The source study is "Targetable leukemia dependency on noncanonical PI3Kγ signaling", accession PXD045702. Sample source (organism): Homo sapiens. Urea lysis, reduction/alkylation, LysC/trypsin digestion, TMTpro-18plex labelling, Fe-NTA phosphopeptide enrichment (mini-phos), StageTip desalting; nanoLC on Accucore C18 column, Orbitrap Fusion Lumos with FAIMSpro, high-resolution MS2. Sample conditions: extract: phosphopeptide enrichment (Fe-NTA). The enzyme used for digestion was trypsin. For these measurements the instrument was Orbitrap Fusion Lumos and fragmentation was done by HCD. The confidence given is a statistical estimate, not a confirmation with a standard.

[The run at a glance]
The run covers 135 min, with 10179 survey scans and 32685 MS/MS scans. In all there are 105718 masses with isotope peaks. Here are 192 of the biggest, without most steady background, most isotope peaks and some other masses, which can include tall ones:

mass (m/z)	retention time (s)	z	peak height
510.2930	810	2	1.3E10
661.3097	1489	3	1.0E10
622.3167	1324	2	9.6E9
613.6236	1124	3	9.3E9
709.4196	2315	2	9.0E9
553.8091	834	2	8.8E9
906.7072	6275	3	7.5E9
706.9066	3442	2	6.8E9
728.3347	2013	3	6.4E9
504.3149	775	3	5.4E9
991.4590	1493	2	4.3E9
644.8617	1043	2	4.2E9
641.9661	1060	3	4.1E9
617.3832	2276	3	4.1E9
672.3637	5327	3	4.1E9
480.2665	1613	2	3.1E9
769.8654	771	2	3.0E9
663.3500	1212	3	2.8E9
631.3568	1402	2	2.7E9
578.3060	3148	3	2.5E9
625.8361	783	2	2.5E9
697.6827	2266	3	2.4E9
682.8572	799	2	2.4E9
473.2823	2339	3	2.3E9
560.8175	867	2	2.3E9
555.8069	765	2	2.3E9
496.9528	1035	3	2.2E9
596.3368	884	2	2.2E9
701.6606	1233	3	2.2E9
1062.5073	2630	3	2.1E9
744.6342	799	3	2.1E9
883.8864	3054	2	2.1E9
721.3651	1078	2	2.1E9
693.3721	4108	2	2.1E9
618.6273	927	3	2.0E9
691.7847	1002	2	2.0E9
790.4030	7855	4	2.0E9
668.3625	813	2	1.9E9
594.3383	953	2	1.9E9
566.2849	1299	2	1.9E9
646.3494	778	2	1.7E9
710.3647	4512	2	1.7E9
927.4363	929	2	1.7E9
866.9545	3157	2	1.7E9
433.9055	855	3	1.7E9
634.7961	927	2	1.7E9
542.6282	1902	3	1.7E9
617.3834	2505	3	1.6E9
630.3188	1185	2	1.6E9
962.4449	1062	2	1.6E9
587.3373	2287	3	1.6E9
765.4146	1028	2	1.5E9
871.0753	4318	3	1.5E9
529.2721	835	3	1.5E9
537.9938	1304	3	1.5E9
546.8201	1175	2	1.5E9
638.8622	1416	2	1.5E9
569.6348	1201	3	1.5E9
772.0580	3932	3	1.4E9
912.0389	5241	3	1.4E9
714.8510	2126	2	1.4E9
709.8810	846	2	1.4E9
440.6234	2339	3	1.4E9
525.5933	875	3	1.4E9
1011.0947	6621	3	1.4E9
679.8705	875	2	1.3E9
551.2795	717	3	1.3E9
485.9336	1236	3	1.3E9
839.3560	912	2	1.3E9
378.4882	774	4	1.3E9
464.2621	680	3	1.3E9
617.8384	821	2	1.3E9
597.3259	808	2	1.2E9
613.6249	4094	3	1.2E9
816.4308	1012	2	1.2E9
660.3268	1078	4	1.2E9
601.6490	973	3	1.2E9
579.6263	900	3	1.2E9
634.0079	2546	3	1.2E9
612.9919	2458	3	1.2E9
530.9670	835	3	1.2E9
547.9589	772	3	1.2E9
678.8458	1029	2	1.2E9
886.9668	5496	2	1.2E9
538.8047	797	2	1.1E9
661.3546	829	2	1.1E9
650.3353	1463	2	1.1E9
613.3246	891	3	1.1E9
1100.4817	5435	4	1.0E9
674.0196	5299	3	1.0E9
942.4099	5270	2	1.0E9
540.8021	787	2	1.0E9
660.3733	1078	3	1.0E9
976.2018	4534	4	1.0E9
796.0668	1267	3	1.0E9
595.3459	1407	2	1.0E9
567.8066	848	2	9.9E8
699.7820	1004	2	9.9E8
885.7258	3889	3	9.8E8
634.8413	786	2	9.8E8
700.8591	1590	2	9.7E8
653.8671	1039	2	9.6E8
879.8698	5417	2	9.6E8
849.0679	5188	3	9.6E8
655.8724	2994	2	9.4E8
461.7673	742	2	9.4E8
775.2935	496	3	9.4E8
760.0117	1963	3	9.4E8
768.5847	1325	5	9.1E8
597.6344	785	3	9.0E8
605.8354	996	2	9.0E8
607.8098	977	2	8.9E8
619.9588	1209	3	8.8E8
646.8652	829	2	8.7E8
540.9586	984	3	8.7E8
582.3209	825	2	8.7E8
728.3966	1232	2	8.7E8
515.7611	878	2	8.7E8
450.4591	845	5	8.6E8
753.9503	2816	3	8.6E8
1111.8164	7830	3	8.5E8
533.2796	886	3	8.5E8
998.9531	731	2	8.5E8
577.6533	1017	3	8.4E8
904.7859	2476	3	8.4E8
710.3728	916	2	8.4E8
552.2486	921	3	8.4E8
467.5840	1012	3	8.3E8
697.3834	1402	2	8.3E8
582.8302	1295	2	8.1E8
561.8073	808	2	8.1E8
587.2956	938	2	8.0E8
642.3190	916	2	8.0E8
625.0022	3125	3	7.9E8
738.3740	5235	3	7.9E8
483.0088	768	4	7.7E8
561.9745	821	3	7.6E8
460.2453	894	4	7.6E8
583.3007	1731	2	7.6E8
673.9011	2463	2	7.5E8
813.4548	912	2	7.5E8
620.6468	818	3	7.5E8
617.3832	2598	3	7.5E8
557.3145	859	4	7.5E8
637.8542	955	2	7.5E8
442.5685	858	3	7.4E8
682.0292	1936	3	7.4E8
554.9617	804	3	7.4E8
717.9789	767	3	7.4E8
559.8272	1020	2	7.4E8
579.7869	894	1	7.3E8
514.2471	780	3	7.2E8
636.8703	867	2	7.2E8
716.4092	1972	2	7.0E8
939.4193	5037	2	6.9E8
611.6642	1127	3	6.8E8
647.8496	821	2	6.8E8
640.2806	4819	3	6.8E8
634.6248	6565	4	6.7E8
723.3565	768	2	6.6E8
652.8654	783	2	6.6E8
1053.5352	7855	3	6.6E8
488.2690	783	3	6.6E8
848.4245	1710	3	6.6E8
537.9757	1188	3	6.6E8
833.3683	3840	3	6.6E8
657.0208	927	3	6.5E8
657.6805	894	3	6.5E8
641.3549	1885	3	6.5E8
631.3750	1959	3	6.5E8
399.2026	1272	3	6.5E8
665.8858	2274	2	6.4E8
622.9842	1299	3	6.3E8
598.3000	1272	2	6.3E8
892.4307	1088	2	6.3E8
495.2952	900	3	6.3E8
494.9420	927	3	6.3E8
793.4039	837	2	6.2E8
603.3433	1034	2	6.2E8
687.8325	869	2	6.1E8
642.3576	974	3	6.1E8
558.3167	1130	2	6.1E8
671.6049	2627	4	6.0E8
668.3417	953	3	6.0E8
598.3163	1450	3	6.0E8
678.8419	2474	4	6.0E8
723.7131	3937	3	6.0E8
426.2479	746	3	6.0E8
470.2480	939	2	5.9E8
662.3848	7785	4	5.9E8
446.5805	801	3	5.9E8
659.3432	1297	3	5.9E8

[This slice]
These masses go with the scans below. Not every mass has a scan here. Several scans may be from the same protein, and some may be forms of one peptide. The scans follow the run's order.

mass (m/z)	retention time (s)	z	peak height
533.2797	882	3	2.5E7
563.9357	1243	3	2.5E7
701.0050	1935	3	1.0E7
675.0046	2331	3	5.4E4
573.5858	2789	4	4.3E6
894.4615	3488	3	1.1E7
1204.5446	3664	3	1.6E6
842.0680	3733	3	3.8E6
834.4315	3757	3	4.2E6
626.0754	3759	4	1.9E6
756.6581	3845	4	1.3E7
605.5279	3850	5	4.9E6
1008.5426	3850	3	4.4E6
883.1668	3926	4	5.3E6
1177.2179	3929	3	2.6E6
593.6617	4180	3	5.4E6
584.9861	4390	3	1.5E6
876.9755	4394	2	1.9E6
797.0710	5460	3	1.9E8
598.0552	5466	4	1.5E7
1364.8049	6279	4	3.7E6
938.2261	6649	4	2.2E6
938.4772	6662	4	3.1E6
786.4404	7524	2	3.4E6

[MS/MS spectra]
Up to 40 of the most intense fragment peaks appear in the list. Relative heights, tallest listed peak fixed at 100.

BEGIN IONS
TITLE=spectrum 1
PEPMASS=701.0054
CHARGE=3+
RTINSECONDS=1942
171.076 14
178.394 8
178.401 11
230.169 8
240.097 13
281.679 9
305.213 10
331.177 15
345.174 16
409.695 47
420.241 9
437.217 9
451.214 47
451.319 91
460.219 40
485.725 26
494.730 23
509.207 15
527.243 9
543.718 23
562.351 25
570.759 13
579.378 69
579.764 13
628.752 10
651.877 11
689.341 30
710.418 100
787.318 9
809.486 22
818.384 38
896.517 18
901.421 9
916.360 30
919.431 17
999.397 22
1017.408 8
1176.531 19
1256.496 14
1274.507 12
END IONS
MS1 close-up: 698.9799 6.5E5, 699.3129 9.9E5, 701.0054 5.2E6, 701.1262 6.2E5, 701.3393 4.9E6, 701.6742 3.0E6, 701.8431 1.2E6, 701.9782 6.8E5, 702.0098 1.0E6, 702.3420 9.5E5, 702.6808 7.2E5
Proposed sequence: (+304.21)-DAS(+79.97)EETSTSVMQK(+304.21)
Assignment confidence: 99%
What each peak is: 281.679 = y2-NH3++, 305.213 = whole tag, 420.241 = b1, 451.319 = y1, 562.351 = y2-NH3, 579.378 = y2, 689.341 = b4-H3PO4, 710.418 = y3, 787.318 = b4, 809.486 = y4, 818.384 = b5-H3PO4, 896.517 = y5, 916.360 = b5, 919.431 = b6-H3PO4, 999.397 = b6-H2O, 1017.408 = b6, 1274.507 = b9-H2O

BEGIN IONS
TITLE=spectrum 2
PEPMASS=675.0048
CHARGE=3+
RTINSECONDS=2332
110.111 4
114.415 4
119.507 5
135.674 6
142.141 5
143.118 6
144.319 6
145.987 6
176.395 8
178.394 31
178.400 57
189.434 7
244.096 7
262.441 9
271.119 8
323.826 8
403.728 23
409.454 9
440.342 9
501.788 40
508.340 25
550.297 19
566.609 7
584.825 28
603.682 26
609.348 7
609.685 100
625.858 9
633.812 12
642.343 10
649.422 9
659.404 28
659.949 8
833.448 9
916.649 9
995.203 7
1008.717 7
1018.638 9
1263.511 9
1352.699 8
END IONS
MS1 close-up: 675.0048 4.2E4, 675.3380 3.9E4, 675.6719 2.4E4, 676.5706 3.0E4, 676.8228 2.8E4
Proposed sequence: not identified

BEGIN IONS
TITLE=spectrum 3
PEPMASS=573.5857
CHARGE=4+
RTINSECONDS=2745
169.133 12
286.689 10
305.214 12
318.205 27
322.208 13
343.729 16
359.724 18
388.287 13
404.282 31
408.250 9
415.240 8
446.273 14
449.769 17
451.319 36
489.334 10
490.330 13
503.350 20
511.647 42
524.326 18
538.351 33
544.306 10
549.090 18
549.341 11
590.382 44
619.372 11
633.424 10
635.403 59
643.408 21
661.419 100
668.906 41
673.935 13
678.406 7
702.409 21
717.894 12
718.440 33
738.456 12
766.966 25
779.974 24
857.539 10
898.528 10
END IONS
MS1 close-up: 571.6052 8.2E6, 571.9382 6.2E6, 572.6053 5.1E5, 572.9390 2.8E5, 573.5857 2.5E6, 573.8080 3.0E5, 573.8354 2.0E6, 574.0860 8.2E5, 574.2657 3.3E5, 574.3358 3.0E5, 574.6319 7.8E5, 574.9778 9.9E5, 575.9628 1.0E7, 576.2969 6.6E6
Proposed sequence: (+304.21)-VVSAPVGK(+304.21)ET(+79.97)PSK(+304.21)
Assignment confidence: 99%
What each peak is: 305.214 = whole tag, 318.205 = y3++, 359.724 = y4-H3PO4++, 404.282 = b1, 451.319 = y1, 490.330 = internal GK(+304.21), 503.350 = b2, 538.351 = y2, 544.306 = y9+++, 549.090 = prec-H3PO4++++, 549.341 = prec-H3PO4++++ isotope, 590.382 = b3, 619.372 = internal GK(+304.21)E, 633.424 = a4, 635.403 = y3, 643.408 = b4-H2O, 661.419 = b4, 668.906 = y7-H3PO4++, 673.935 = b8++, 717.894 = y7++, 718.440 = y4-H3PO4, 738.456 = b9++, 766.966 = y9-H3PO4++, 779.974 = b10-H3PO4++, 857.539 = b6

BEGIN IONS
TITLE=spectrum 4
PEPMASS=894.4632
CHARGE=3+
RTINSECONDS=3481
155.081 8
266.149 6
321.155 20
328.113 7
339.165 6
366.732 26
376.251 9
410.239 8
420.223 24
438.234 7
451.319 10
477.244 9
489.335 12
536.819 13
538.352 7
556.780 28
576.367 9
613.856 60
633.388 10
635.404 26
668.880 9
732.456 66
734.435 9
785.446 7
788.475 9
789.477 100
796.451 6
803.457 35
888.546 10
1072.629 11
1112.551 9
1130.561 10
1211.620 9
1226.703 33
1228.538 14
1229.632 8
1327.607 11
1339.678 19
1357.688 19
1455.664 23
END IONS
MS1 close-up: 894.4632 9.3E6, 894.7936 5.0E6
Proposed sequence: (+304.21)-ALSGTS(+79.97)PDDVQPGPSVGPPSK(+304.21)
Assignment confidence: 98%
What each peak is: 155.081 = internal PG, 328.113 = internal PDD, 339.165 = internal PGPS, 366.732 = y4++, 376.251 = b1, 438.234 = internal PGPSV, 451.319 = y1, 489.335 = b2, 536.819 = y8++, 538.352 = y2, 576.367 = b3, 613.856 = y10++, 633.388 = b4, 635.404 = y3, 668.880 = y11-H2O++, 732.456 = y4, 734.435 = b5, 789.477 = y5, 803.457 = b6-H3PO4, 888.546 = y6, 1072.629 = y8, 1130.561 = b9-H3PO4, 1226.703 = y10, 1228.538 = b9, 1229.632 = b10-H3PO4, 1327.607 = b10, 1357.688 = b11-H3PO4, 1455.664 = b11

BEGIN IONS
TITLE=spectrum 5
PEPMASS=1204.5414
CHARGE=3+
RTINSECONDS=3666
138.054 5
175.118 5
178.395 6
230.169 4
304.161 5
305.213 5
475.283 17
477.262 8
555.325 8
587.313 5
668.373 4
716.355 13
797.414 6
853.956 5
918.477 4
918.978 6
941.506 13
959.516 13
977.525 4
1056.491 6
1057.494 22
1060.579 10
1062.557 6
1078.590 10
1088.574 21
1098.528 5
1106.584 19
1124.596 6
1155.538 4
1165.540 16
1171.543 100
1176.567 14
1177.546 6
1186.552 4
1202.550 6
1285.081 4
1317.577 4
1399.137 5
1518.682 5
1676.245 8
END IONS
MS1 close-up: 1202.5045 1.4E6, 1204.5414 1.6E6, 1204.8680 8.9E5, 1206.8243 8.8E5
Proposed sequence: (+304.21)-GDAEK(+304.21)PEEELEEDDDEELDETLS(+79.97)ER at M+2
Assignment confidence: 70%
Also possible: (+304.21)-GDAEK(+304.21)PEEELEEDDDEELDET(+79.97)LSER at M+2 [25%]
The fragments leave the site open.
What each peak is, assuming the first: 175.118 = y1, 304.161 = y2, 305.213 = whole tag, 477.262 = b2, 555.325 = b5++, 587.313 = y5-H3PO4, 668.373 = b7++, 716.355 = y6-H3PO4, 797.414 = b9++, 853.956 = b10++, 918.477 = b11++, 918.978 = b11++ isotope, 1155.538 = b15++, 1202.550 = y10-H3PO4, 1317.577 = y11-H3PO4

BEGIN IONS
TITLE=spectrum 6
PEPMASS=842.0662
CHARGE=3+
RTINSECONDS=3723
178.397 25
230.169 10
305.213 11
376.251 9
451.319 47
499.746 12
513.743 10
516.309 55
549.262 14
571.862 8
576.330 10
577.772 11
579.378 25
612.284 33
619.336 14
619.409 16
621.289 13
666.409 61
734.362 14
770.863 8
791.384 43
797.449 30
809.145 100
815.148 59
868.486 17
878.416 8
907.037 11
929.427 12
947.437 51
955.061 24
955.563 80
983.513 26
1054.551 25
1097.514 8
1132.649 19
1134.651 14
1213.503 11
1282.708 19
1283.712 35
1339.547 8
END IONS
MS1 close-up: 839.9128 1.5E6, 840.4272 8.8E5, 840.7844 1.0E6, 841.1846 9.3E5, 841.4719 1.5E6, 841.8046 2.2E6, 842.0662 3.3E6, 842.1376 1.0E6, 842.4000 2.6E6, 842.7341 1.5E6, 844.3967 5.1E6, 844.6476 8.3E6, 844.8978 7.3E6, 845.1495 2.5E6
Proposed sequence: (+304.21)-EANN(+0.98)GS(+79.97)SPAGSLADAMSQK(+304.21)
Assignment confidence: 90%
What each peak is: 305.213 = whole tag, 451.319 = y1, 579.378 = y2, 619.336 = b3, 666.409 = y3, 734.362 = b4, 791.384 = b5, 797.449 = y4, 868.486 = y5, 947.437 = b7-H3PO4, 983.513 = y6, 1054.551 = y7, 1213.503 = b9, 1339.547 = b11-H2O

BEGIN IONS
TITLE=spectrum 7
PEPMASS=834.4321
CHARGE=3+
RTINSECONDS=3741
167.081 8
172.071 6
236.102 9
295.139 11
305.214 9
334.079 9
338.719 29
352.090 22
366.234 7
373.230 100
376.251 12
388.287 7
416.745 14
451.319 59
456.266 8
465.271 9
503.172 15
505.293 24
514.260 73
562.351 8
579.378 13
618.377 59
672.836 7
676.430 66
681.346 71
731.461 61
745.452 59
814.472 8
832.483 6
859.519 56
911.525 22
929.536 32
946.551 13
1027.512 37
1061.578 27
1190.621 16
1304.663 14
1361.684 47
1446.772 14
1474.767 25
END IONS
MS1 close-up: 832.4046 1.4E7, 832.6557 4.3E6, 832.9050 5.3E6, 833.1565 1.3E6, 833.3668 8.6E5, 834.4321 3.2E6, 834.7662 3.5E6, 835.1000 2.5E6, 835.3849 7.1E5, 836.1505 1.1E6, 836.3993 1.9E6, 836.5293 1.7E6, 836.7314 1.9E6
Proposed sequence: (+304.21)-AELLQSDENGIPSS(+79.97)PQK(+304.21)
Assignment confidence: 98%
What each peak is: 172.071 = internal NG, 305.214 = whole tag, 334.079 = internal PSS(+79.97)-H2O, 338.719 = y3++, 352.090 = internal PSS(+79.97), 373.230 = y4-H3PO4++, 376.251 = b1, 416.745 = y5-H3PO4++, 451.319 = y1, 465.271 = y6-H3PO4++, 505.293 = b2, 514.260 = y6++, 562.351 = y2-NH3, 579.378 = y2, 618.377 = b3, 676.430 = y3, 731.461 = b4, 745.452 = y4-H3PO4, 832.483 = y5-H3PO4, 859.519 = b5, 946.551 = b6, 1027.512 = y6, 1061.578 = b7, 1190.621 = b8, 1304.663 = b9, 1361.684 = b10, 1446.772 = a11, 1474.767 = b11

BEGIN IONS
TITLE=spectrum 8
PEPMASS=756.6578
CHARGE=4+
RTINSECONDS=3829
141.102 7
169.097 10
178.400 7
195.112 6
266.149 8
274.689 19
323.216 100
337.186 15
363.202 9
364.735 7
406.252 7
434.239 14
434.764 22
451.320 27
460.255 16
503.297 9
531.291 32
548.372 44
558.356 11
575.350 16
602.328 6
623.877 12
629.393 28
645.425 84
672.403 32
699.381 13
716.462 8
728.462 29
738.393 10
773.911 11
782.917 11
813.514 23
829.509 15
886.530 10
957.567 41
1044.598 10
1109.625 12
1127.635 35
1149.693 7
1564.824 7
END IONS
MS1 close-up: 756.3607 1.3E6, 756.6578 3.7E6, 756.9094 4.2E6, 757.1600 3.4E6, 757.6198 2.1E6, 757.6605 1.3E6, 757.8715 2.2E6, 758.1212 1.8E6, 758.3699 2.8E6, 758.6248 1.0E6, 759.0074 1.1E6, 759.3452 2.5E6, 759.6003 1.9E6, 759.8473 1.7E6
Proposed sequence: (+304.21)-GPVAVTGAST(+79.97)PEGTAPPPPAAPAPPK(+304.21)
Assignment confidence: 85%
Also possible: (+304.21)-GPVAVTGASTPEGT(+79.97)APPPPAAPAPPK(+304.21) [15%]
The fragments leave the site open.
What each peak is, assuming the first: 141.102 = internal AP-CO, 169.097 = internal AP, 195.112 = internal PP, 266.149 = internal APP, 274.689 = y2++, 323.216 = y3++, 337.186 = internal PPAA, 363.202 = internal APPP, 434.239 = internal PPPAA, 451.320 = y1, 460.255 = internal PPPPA, 531.291 = internal PPPPAA, 548.372 = y2, 558.356 = b3, 575.350 = y9++, 623.877 = y10++, 629.393 = b4, 645.425 = y3, 672.403 = y11++, 716.462 = y4, 728.462 = b5, 813.514 = y5, 829.509 = b6, 886.530 = b7, 957.567 = b8, 1044.598 = b9, 1127.635 = b10-H3PO4, 1149.693 = y9

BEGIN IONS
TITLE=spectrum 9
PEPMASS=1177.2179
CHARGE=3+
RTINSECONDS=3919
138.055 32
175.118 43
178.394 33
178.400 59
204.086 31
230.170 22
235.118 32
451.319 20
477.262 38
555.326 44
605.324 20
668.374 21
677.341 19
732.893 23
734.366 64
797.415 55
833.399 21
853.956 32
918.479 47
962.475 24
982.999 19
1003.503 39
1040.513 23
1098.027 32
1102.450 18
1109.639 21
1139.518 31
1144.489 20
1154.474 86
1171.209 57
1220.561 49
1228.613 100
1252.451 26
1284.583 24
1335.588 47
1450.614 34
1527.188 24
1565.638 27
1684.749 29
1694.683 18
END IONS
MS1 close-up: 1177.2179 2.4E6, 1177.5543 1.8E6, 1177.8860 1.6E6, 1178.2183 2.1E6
Proposed sequence: (+304.21)-GDAEK(+304.21)PEEELEEDDDEELDETLSER
Assignment confidence: 99%
What each peak is: 175.118 = y1, 477.262 = b2, 555.326 = b5++, 605.324 = y5, 668.374 = b7++, 677.341 = b4, 732.893 = b8++, 734.366 = y6, 797.415 = b9++, 853.956 = b10++, 918.479 = b11++, 962.475 = y8, 982.999 = b12++, 1040.513 = b13++, 1098.027 = b14++, 1109.639 = b5, 1171.209 = prec-H2O+++, 1220.561 = y10, 1284.583 = b17++, 1335.588 = y11, 1450.614 = y12, 1527.188 = y23++, 1565.638 = y13, 1694.683 = y14

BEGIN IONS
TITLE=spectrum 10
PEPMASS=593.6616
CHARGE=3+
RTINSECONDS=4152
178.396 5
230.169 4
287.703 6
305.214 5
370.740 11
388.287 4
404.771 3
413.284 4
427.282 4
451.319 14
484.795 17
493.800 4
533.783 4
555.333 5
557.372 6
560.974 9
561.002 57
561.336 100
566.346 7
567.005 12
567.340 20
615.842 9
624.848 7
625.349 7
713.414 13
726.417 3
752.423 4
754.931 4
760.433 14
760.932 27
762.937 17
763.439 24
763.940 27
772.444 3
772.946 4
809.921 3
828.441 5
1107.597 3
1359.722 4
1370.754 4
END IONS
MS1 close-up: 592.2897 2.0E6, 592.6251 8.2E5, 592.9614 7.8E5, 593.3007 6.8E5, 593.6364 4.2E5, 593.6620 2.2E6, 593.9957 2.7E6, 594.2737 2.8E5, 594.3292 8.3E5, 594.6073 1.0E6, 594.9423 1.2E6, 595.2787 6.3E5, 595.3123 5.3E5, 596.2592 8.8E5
Proposed sequence: (+304.21)-LRPS(+79.97)LDFDK(+304.21)
Assignment confidence: 99%
What each peak is: 287.703 = b2++, 305.214 = whole tag, 370.740 = b4-H3PO4++, 427.282 = b5-H3PO4++, 451.319 = y1, 484.795 = b6-H3PO4++, 533.783 = b6++, 557.372 = b2-NH3, 561.002 = prec-H3PO4+++, 561.336 = prec-H3PO4+++ isotope, 566.346 = y2, 615.842 = b8-H3PO4++, 713.414 = y3, 828.441 = y4, 1107.597 = y7-H3PO4

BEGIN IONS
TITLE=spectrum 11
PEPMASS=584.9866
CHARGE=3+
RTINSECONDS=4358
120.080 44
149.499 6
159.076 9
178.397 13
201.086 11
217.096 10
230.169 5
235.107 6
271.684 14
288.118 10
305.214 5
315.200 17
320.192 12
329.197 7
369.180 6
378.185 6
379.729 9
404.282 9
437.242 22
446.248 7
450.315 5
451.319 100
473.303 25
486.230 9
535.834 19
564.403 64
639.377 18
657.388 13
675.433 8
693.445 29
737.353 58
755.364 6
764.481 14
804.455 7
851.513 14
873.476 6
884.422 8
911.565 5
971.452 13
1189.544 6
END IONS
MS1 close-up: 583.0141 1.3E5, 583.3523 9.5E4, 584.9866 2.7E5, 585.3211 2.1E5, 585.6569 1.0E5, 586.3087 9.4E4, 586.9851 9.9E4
Proposed sequence: (+304.21)-VS(+79.97)PSFSAELK(+304.21)
Assignment confidence: 99%
What each peak is: 120.080 = immonium F, 159.076 = internal SA, 201.086 = internal AE, 217.096 = internal SF-H2O, 235.107 = internal SF, 288.118 = internal SAE, 305.214 = whole tag, 404.282 = b1, 451.319 = y1, 473.303 = b2-H3PO4, 564.403 = y2, 657.388 = b4-H3PO4, 675.433 = y3-H2O, 693.445 = y3, 737.353 = b4-H2O, 755.364 = b4, 764.481 = y4, 804.455 = b5-H3PO4, 851.513 = y5, 884.422 = b5-H2O, 971.452 = b6-H2O, 1189.544 = b8

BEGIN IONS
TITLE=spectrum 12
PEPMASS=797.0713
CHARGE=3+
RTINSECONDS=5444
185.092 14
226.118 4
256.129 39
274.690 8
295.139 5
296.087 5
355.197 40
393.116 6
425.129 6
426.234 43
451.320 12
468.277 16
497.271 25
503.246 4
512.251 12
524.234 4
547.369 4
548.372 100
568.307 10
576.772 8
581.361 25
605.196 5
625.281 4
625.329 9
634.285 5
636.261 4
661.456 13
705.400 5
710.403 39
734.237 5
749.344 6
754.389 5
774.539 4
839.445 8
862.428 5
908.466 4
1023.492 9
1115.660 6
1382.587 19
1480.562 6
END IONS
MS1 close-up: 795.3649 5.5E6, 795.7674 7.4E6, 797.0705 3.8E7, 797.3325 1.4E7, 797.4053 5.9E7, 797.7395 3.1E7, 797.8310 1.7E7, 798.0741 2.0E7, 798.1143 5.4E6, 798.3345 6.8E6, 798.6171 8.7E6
Proposed sequence: (+42.01)-AAAVAAAGAGEPQS(+79.97)PDELLPK(+304.21)
Assignment confidence: 99%
What each peak is: 185.092 = b2, 226.118 = internal PQ, 256.129 = b3, 274.690 = y2++, 355.197 = b4, 393.116 = internal PQS(+79.97), 426.234 = b5, 451.320 = y1, 497.271 = b6, 548.372 = y2, 568.307 = b7, 605.196 = internal PQS(+79.97)PD, 625.329 = b8, 661.456 = y3, 705.400 = y10-H3PO4++, 734.237 = internal PQS(+79.97)PDE, 754.389 = y10++, 774.539 = y4, 1115.660 = y7

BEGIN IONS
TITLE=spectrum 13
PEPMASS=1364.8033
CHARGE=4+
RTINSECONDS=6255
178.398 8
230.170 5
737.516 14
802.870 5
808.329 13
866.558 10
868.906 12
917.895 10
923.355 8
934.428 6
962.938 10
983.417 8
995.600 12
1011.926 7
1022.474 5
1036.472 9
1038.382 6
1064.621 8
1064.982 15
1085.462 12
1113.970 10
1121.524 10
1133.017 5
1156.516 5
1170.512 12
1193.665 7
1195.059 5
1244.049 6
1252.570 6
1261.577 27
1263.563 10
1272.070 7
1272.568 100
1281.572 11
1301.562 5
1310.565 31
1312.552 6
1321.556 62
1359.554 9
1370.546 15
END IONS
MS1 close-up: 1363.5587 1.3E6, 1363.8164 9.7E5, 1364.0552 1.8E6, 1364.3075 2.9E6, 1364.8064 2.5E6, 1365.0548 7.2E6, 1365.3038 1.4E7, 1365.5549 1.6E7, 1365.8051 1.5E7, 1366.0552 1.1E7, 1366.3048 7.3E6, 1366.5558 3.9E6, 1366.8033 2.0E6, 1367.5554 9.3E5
Proposed sequence: unassigned

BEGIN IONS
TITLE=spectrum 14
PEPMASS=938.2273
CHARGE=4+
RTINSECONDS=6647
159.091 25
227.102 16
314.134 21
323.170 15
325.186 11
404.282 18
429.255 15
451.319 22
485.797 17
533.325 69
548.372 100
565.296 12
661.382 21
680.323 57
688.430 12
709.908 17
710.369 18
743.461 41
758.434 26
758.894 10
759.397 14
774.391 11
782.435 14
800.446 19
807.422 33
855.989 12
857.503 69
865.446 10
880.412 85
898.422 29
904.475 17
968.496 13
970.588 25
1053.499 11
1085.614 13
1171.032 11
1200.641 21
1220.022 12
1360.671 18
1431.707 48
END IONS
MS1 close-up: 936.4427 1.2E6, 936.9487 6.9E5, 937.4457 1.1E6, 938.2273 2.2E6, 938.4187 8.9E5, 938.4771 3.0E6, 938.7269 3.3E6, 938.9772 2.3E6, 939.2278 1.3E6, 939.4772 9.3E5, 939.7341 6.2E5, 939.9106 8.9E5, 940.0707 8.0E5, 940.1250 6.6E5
Proposed sequence: (+304.21)-VEPLNIDDC(+57.02)APESPTPPPPPPPVGWGT(+79.97)PK(+304.21)
Assignment confidence: 99%
What each peak is: 159.091 = immonium W, 227.102 = internal EP, 314.134 = internal PES, 325.186 = internal PLN, 404.282 = b1, 451.319 = y1, 533.325 = b2, 548.372 = y2, 661.382 = y10-H3PO4++, 688.430 = y4-H3PO4, 709.908 = y11-H3PO4++, 710.369 = y10++, 743.461 = b4, 758.434 = y12-H3PO4++, 758.894 = y11++, 759.397 = y11++ isotope, 807.422 = y12++, 857.503 = b5, 904.475 = y14++, 970.588 = b6, 1085.614 = b7, 1200.641 = b8, 1360.671 = b9, 1431.707 = b10

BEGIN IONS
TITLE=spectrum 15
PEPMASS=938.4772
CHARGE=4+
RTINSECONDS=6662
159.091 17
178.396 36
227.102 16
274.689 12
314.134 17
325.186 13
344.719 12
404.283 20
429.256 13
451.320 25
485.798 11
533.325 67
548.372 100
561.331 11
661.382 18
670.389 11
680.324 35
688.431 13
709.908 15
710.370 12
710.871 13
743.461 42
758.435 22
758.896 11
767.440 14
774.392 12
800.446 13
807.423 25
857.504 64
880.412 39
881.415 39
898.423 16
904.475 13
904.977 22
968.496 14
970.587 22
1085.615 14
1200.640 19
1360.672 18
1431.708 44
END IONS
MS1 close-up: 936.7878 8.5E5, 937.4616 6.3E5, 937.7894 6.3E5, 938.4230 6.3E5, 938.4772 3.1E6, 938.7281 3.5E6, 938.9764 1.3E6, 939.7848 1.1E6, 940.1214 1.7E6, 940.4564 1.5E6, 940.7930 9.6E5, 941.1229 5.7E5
Proposed sequence: (+304.21)-VEPLNIDDC(+57.02)APESPTPPPPPPPVGWGT(+79.97)PK(+304.21) at M+1
Assignment confidence: 99%
What each peak is: 159.091 = immonium W, 227.102 = internal EP, 274.689 = y2++, 314.134 = internal PES, 325.186 = internal PLN, 344.719 = y4-H3PO4++, 404.283 = b1, 451.320 = y1, 533.325 = b2, 548.372 = y2, 661.382 = y10-H3PO4++, 688.431 = y4-H3PO4, 709.908 = y11-H3PO4++, 710.370 = y10++, 710.871 = y10++ isotope, 743.461 = b4, 758.435 = y12-H3PO4++, 758.896 = y11++, 807.423 = y12++, 857.504 = b5, 904.475 = y14++, 904.977 = y14++ isotope, 970.587 = b6, 1085.615 = b7, 1200.640 = b8, 1360.672 = b9, 1431.708 = b10

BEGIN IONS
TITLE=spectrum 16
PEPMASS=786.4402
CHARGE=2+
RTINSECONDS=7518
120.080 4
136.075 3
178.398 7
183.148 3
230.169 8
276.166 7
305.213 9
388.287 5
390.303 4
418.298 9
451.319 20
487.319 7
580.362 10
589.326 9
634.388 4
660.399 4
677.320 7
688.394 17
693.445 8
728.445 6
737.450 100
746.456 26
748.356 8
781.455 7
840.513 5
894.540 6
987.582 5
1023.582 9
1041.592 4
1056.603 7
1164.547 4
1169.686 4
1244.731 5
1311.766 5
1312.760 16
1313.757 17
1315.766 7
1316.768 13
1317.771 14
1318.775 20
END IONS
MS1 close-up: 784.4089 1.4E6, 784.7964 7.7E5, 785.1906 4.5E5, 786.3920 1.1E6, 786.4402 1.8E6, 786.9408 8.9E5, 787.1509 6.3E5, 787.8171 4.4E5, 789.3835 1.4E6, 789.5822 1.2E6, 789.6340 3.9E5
Proposed sequence: (+304.21)-IS(+79.97)FFLEK(+304.21)
Assignment confidence: 99%
What each peak is: 120.080 = immonium F, 305.213 = whole tag, 390.303 = a1, 418.298 = b1, 451.319 = y1, 487.319 = b2-H3PO4, 580.362 = y2, 634.388 = b3-H3PO4, 693.445 = y3, 737.450 = prec-H3PO4++, 781.455 = b4-H3PO4, 840.513 = y4, 894.540 = b5-H3PO4, 987.582 = y5, 1023.582 = b6-H3PO4, 1056.603 = y6-H3PO4

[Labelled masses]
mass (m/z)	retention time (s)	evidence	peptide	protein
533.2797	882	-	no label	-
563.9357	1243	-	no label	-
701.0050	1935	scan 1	(+304.21)-DAS(+79.97)EETSTSVMQK(+304.21)	SMG9
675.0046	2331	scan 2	no label	-
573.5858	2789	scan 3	(+304.21)-VVSAPVGK(+304.21)ET(+79.97)PSK(+304.21)	ORC2
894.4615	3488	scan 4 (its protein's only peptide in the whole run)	(+304.21)-ALSGTS(+79.97)PDDVQPGPSVGPPSK(+304.21)	NOSIP (rests on one peptide)
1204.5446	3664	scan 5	(+304.21)-GDAEK(+304.21)PEEELEEDDDEELDETLS(+79.97)ER at M+2 (site uncertain)	TOMM22
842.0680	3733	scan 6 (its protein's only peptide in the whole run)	(+304.21)-EANN(+0.98)GS(+79.97)SPAGSLADAMSQK(+304.21)	STAT5B (rests on one peptide)
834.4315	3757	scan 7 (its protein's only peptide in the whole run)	(+304.21)-AELLQSDENGIPSS(+79.97)PQK(+304.21)	SLC29A2 (rests on one peptide)
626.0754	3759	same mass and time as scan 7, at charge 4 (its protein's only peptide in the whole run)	(+304.21)-AELLQSDENGIPSS(+79.97)PQK(+304.21)	SLC29A2 (rests on one peptide)
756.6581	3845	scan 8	(+304.21)-GPVAVTGAST(+79.97)PEGTAPPPPAAPAPPK(+304.21) (site uncertain)	SMG9
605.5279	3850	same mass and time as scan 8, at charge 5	(+304.21)-GPVAVTGAST(+79.97)PEGTAPPPPAAPAPPK(+304.21) (site uncertain)	SMG9
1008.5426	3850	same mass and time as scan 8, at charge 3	(+304.21)-GPVAVTGAST(+79.97)PEGTAPPPPAAPAPPK(+304.21) (site uncertain)	SMG9
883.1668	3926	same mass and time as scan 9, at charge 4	(+304.21)-GDAEK(+304.21)PEEELEEDDDEELDETLSER	TOMM22
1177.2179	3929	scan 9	(+304.21)-GDAEK(+304.21)PEEELEEDDDEELDETLSER	TOMM22
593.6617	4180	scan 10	(+304.21)-LRPS(+79.97)LDFDK(+304.21)	FAM53C
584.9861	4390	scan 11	(+304.21)-VS(+79.97)PSFSAELK(+304.21)	ORC2
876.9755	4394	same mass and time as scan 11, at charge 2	(+304.21)-VS(+79.97)PSFSAELK(+304.21)	ORC2
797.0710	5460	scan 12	(+42.01)-AAAVAAAGAGEPQS(+79.97)PDELLPK(+304.21)	TOMM22
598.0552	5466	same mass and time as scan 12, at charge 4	(+42.01)-AAAVAAAGAGEPQS(+79.97)PDELLPK(+304.21)	TOMM22
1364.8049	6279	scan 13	no label	-
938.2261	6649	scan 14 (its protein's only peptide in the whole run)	(+304.21)-VEPLNIDDC(+57.02)APESPTPPPPPPPVGWGT(+79.97)PK(+304.21)	ARL13B (rests on one peptide)
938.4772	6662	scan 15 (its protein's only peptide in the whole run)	(+304.21)-VEPLNIDDC(+57.02)APESPTPPPPPPPVGWGT(+79.97)PK(+304.21) at M+1	ARL13B (rests on one peptide)
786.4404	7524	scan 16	(+304.21)-IS(+79.97)FFLEK(+304.21)	CDCA5

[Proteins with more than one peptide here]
- Scans 1 and 8: 2 peptides of Nonsense-mediated mRNA decay factor SMG9 (SMG9, Q9H0W8). These scans cover residues 51-63 and 109-134 of its 520 residues.
- Scans 3 and 11: 2 peptides of Origin recognition complex subunit 2 (ORC2, Q13416). These scans cover residues 217-229 and 279-288 of its 577 residues.
- Scans 5, 9 and 12: 2 peptides of Mitochondrial import receptor subunit TOM22 homolog (TOMM22, Q9NS69). These scans cover residues 2-47 of its 142 residues.